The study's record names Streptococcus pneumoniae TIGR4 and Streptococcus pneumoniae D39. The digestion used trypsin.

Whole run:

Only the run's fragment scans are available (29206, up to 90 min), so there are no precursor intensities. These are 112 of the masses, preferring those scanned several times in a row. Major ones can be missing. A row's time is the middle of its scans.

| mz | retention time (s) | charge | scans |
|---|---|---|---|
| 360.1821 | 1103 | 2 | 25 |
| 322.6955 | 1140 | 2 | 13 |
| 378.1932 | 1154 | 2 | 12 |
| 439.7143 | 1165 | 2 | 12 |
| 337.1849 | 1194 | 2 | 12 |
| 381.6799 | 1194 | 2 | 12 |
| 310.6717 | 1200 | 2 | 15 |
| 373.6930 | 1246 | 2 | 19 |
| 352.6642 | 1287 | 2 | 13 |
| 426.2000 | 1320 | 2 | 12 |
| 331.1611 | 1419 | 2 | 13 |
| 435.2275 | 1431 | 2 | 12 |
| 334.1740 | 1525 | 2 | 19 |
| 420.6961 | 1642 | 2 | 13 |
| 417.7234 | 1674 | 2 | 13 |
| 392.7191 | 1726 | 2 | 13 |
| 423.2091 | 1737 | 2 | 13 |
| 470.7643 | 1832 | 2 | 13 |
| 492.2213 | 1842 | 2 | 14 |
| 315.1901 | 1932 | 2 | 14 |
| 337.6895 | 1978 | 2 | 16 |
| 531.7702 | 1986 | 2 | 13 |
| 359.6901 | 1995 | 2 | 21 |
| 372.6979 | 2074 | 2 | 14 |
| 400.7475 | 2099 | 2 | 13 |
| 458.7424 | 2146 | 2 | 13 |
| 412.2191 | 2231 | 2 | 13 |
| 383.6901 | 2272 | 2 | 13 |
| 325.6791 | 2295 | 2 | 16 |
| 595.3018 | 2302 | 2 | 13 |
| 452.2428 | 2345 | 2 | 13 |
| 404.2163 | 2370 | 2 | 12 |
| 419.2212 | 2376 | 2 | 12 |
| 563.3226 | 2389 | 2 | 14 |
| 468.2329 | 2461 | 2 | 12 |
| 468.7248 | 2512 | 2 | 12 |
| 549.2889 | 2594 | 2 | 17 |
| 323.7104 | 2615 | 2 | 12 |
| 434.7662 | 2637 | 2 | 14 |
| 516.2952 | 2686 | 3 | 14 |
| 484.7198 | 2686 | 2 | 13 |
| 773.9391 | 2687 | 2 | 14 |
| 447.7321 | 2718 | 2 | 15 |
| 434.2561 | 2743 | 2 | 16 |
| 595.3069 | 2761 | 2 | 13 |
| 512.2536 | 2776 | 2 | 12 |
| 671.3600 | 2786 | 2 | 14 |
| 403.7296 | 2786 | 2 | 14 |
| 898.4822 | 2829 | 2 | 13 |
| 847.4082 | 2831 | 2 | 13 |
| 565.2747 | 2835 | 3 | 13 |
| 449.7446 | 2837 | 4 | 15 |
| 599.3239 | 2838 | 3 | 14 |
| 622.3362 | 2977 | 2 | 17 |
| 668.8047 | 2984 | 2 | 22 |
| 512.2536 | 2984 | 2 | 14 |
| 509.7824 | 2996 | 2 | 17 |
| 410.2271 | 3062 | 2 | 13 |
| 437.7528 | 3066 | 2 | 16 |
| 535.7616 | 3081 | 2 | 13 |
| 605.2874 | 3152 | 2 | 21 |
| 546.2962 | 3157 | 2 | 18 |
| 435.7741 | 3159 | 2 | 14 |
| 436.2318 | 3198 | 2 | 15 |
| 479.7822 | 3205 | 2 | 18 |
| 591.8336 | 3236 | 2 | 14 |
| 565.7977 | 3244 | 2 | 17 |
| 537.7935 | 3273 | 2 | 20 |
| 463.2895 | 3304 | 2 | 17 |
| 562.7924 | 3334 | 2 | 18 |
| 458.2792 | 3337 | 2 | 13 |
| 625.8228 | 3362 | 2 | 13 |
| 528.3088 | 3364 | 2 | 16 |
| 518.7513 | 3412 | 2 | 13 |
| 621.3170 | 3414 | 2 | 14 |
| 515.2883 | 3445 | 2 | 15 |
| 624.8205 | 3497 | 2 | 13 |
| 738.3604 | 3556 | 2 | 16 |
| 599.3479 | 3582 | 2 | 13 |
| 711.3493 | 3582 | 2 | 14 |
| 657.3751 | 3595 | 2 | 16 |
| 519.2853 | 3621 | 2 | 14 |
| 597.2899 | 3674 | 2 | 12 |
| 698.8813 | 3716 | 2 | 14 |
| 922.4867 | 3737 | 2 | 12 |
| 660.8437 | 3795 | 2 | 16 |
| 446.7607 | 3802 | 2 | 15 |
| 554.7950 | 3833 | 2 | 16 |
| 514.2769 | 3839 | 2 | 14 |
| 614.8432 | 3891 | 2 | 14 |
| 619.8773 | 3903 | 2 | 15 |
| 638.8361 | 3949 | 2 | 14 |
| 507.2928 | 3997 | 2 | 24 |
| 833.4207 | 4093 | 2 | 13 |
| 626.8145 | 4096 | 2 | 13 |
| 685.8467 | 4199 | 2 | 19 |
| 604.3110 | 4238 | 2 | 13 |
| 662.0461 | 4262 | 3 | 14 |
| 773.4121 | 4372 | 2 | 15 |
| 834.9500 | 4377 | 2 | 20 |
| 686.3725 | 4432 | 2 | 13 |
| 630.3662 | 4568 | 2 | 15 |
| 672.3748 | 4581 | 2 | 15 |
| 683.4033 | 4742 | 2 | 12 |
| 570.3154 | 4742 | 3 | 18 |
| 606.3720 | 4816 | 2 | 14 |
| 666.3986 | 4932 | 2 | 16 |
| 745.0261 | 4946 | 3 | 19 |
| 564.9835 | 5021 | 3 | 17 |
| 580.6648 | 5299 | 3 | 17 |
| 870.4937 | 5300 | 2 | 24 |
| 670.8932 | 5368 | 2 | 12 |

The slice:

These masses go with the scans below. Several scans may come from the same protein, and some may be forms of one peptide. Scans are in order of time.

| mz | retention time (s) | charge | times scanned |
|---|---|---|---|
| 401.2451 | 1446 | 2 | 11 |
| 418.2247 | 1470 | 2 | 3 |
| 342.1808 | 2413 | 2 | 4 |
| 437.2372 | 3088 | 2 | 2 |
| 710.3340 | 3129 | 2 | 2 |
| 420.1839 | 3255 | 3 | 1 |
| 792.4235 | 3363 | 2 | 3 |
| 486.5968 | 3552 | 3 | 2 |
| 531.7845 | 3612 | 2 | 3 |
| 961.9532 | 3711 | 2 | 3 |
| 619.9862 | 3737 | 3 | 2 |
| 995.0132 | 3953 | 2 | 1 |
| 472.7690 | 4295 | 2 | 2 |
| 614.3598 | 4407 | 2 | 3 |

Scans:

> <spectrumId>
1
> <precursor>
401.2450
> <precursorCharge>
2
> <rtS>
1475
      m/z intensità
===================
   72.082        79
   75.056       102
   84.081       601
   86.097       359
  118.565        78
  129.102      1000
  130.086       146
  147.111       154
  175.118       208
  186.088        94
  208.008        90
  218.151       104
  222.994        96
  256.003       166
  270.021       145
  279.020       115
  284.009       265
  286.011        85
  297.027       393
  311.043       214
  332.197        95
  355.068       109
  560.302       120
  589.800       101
Ions assigned: y1 +K at 147.111, y2 +A at 218.151, y3 +N at 332.197, y5 +EV at 560.302, y1-H2O at 129.102, y1-NH3 at 130.086, imm(V) at 72.082, imm(K-NH3) at 84.081, imm(L/I) at 86.097
ID: IKEVNAK 80% / another sequence or form 20%
Source protein: Small ribosomal subunit protein bS1 (rpsA, Q8CWR9), if the peptide is right

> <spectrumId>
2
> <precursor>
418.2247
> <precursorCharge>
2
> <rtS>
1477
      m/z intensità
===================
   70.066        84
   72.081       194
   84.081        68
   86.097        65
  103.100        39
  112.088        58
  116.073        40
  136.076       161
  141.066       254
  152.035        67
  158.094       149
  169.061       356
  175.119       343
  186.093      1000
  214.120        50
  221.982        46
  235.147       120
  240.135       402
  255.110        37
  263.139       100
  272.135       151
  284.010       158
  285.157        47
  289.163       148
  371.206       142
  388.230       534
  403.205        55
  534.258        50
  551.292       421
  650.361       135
Ions assigned: y1 +R at 175.119, y2 +N at 289.163, y3 +V at 388.230, y4 +Y at 551.292, y5 +V at 650.361, b3 +ANV at 285.157, y2-NH3 at 272.135, y3-NH3 at 371.206, b2-NH3 at 169.061, a2 at 158.094, internal-NV at 214.120, internal-VY at 263.139, imm(V) at 72.081, imm(R-NH3) at 112.088, imm(Y) at 136.076
ID: ANVYVNR 99%
Source protein: Septation ring formation regulator EzrA (ezrA, Q97RK0)

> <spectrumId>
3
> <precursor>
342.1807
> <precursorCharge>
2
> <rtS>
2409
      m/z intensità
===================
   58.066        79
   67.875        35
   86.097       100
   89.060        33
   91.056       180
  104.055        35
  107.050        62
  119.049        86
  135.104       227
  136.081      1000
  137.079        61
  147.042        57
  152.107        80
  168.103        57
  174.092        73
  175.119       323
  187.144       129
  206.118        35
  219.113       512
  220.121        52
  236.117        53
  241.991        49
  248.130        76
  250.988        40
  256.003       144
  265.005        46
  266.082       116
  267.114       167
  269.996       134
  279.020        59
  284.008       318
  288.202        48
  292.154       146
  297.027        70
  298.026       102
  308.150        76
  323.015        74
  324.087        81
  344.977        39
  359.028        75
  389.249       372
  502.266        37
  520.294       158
Ions assigned: nothing assigned
ID: unidentified

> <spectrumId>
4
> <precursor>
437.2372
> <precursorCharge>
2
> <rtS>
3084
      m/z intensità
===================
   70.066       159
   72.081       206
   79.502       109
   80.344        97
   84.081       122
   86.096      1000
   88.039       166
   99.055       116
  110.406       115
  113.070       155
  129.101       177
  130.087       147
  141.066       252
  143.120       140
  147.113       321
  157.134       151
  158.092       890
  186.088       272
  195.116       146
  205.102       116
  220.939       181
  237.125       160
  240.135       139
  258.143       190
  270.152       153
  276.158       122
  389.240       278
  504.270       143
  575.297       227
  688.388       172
Ions assigned: y1 +K at 147.113, y2 +E at 276.158, y3 +L at 389.240, y4 +D at 504.270, y5 +A at 575.297, y6 +L at 688.388, b2 +NA at 186.088, y1-H2O at 129.101, y1-NH3 at 130.087, y2-H2O at 258.143, a2 at 158.092, imm(K-NH3) at 84.081, imm(L/I) at 86.096, imm(D) at 88.039
ID: NALADLEK 99%
Source protein: Septation ring formation regulator EzrA (ezrA, Q97RK0)

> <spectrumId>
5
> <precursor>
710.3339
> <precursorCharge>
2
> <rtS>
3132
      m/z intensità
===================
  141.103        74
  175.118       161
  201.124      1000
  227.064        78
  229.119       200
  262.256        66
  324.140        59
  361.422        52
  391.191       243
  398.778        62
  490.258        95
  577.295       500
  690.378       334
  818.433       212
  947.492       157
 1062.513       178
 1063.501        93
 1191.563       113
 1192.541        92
Ions assigned: y1 +R at 175.118, y3 +SE at 391.191, y4 +V at 490.258, y5 +S at 577.295, y6 +I at 690.378, y7 +Q at 818.433, y8 +E at 947.492, y9 +D at 1062.513, y10 +E at 1191.563, b2 +DI at 229.119, a2 at 201.124
ID: DIEDEQISVSER 99%
Source protein: Septation ring formation regulator EzrA (ezrA, Q97RK0)

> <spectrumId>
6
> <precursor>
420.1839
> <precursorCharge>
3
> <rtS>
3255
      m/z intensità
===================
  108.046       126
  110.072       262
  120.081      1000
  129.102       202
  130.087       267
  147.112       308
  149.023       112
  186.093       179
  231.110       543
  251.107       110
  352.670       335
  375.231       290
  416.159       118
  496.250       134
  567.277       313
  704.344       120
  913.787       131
Ions assigned: y1 +K at 147.112, y4 +SFD at 496.250, y5 +A at 567.277, y6 +H at 704.344, y6 2+ at 352.670, y1-H2O at 129.102, y1-NH3 at 130.087, imm(H) at 110.072, imm(F) at 120.081
ID: EFDYHASFDK 90%
Source protein: Septation ring formation regulator EzrA (ezrA, Q97RK0)

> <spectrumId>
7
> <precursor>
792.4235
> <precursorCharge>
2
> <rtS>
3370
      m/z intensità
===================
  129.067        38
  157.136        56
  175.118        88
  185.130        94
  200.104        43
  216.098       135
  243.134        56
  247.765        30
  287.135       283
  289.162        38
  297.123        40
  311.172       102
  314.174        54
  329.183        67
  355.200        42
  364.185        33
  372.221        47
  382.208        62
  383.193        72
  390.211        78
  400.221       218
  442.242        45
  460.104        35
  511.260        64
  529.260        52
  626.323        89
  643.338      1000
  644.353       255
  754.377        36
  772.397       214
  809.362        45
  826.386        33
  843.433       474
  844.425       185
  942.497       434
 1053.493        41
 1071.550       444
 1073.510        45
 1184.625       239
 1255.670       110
Ions assigned: y1 +R at 175.118, y2 +N at 289.162, y3 +T at 390.211, y7 at 772.397, y8 +A at 843.433, y9 +V at 942.497, y10 +E at 1071.550, y11 +L at 1184.625, y12 +A at 1255.670, b3 +ISQ at 329.183, b4 +A at 400.221, y6-NH3 at 626.323, y7-H2O at 754.377, b3-H2O at 311.172, b4-H2O at 382.208, b4-NH3 at 383.193, internal-AL at 185.130, internal-QA at 200.104, internal-SQ at 216.098, internal-LE at 243.134, internal-SQA at 287.135, internal-ALE at 314.174, internal-PGVT at 355.200
ID: ISQALEVAEPGVTNR 99%
Source protein: Septation ring formation regulator EzrA (ezrA, Q97RK0)

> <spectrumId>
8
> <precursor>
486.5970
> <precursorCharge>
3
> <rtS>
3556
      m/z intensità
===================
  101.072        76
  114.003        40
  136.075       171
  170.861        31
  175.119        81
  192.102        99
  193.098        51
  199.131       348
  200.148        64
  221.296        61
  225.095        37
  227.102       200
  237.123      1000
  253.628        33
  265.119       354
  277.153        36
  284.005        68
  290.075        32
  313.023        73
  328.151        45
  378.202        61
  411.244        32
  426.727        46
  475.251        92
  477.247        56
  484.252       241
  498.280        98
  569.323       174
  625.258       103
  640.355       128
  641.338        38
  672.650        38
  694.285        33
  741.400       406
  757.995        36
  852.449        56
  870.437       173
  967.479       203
Ions assigned: y1 +R at 175.119, y3 +HV at 411.244, y4 +S at 498.280, y5 +A at 569.323, y6 +A at 640.355, y7 +T at 741.400, y8 +E at 870.437, y9 +P at 967.479, y9 2+ at 484.252, b2 +TY at 265.119, b3 +L at 378.202, y8-H2O at 852.449, y8-H2O 2+ at 426.727, y9-H2O 2+ at 475.251, a2 at 237.123, internal-PE at 227.102, internal-YL at 277.153, internal-PET at 328.151, imm(Y) at 136.075
ID: TYLLPETAASHVR 99%
Source protein: Septation ring formation regulator EzrA (ezrA, Q97RK0)

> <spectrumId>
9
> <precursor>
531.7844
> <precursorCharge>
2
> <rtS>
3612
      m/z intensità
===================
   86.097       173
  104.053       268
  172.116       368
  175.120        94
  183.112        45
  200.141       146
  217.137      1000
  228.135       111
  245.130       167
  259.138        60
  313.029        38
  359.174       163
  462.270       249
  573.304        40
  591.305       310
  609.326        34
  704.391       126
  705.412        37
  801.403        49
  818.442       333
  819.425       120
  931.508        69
Ions assigned: y1 +R at 175.120, y4 +SVT at 462.270, y5 +E at 591.305, y6 +I at 704.391, y7 +N at 818.442, y8 +I at 931.508, b2 +MI at 245.130, b3 +N at 359.174, y2-NH3 at 259.138, y5-H2O at 573.304, y7-NH3 at 801.403, a2 at 217.137, internal-IN-CO at 200.141, internal-IN at 228.135, imm(L/I) at 86.097, imm(M) at 104.053
ID: MINIESVTR 99%
Source protein: Septation ring formation regulator EzrA (ezrA, Q97RK0)

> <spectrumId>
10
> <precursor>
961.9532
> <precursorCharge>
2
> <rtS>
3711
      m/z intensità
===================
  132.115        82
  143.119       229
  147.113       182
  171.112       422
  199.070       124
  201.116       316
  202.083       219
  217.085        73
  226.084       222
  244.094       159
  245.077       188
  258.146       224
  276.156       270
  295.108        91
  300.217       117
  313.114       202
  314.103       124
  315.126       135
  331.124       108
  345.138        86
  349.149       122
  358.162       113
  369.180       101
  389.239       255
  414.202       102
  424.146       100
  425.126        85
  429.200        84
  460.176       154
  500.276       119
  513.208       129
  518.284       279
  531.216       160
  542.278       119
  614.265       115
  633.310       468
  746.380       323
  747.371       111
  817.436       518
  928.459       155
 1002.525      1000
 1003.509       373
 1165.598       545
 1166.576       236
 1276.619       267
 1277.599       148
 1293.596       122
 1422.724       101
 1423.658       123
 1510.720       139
Ions assigned: y1 +K at 147.113, y2 +E at 276.156, y3 +I at 389.239, y4 +E at 518.284, y5 +D at 633.310, y6 +L at 746.380, y7 +A at 817.436, y9 +GQ at 1002.525, b2 +VA at 171.112, b4 +EN at 414.202, y2-H2O at 258.146, y4-H2O at 500.276, y8-NH3 at 928.459, y11-NH3 at 1276.619, a2 at 143.119, internal-NS at 202.083, internal-EN-H2O at 226.084, internal-EN at 244.094, internal-DE at 245.077, internal-ENS-H2O at 313.114, internal-ENS at 331.124, internal-QYG at 349.149, internal-LDE at 358.162, internal-ALDE at 429.200
ID: VAENSEQYGQALDEIEK 99%
Source protein: Septation ring formation regulator EzrA (ezrA, Q97RK0)

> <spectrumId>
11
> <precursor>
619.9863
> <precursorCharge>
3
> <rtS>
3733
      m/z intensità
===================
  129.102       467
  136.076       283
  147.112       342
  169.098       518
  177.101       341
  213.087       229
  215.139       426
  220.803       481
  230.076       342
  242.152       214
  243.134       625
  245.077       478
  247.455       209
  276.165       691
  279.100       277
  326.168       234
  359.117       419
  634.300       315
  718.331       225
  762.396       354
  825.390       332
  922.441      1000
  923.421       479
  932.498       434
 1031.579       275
Ions assigned: nothing assigned
ID: unknown

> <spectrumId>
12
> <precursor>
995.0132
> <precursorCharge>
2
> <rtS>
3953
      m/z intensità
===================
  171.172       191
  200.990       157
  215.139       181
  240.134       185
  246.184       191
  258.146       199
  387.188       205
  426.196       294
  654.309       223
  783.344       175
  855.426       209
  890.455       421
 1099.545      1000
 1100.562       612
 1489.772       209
Ions assigned: y2 +VK at 246.184, y10 at 1099.545, y13 +YNL at 1489.772, b2 +KE at 258.146, b3 +E at 387.188, b7 at 890.455, b2-H2O at 240.134, internal-PVNDEV at 654.309
ID: KEELYNLPVNDEVEAVK 90%
Source protein: Septation ring formation regulator EzrA (ezrA, Q97RK0)

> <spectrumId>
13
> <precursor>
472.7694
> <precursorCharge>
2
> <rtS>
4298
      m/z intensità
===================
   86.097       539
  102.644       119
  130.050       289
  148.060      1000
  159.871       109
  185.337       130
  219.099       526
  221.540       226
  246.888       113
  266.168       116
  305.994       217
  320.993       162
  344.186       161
Ions assigned: y1 +E at 148.060, y2 +A at 219.099, y1-H2O at 130.050, imm(L/I) at 86.097
ID: VGLETLIAE 65% / another sequence or form 35%
Source protein: Purine nucleoside phosphorylase DeoD-type (deoD, Q04L76), if the peptide is right

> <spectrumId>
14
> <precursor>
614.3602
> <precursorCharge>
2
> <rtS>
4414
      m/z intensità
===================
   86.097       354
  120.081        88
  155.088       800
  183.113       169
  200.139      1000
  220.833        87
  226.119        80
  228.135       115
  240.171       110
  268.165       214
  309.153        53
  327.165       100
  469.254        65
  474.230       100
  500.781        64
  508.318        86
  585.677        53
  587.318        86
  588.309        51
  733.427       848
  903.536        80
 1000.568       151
Ions assigned: y4 at 508.318, y6 +PQ at 733.427, y8 +GI at 903.536, y9 +P at 1000.568, b2 +NL at 228.135, a2 at 200.139, internal-PQ at 226.119, internal-LPG at 268.165, internal-PQT at 327.165, internal-PQTFL at 587.318, imm(L/I) at 86.097, imm(F) at 120.081
ID: NLPGIPQTFLK 90%
Source protein: Septation ring formation regulator EzrA (ezrA, Q97RK0)

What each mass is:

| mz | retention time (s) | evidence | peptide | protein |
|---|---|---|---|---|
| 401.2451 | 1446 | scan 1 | IKEVNAK (uncertain) | rpsA, if the peptide is right |
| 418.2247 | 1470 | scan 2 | ANVYVNR | ezrA |
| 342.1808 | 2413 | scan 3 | unassigned | - |
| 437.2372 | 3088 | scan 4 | NALADLEK | ezrA |
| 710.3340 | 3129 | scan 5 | DIEDEQISVSER | ezrA |
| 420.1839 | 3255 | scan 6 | EFDYHASFDK | ezrA |
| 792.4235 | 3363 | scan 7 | ISQALEVAEPGVTNR | ezrA |
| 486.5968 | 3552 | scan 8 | TYLLPETAASHVR | ezrA |
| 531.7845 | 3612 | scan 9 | MINIESVTR | ezrA |
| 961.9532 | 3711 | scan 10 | VAENSEQYGQALDEIEK | ezrA |
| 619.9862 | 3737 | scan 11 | unassigned | - |
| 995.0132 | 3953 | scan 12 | KEELYNLPVNDEVEAVK | ezrA |
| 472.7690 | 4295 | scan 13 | VGLETLIAE (uncertain) | deoD, if the peptide is right |
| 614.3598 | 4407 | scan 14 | NLPGIPQTFLK | ezrA |

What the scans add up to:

- Scans 2, 4, 5, 6, 7, 8, 9, 10, 12 and 14: 10 peptides of Septation ring formation regulator EzrA (ezrA, Q97RK0). These scans cover residues 42-58, 130-137, 160-176, 343-355, 398-409, 424-430, 442-452, 472-480 and 537-561 of its 575 residues.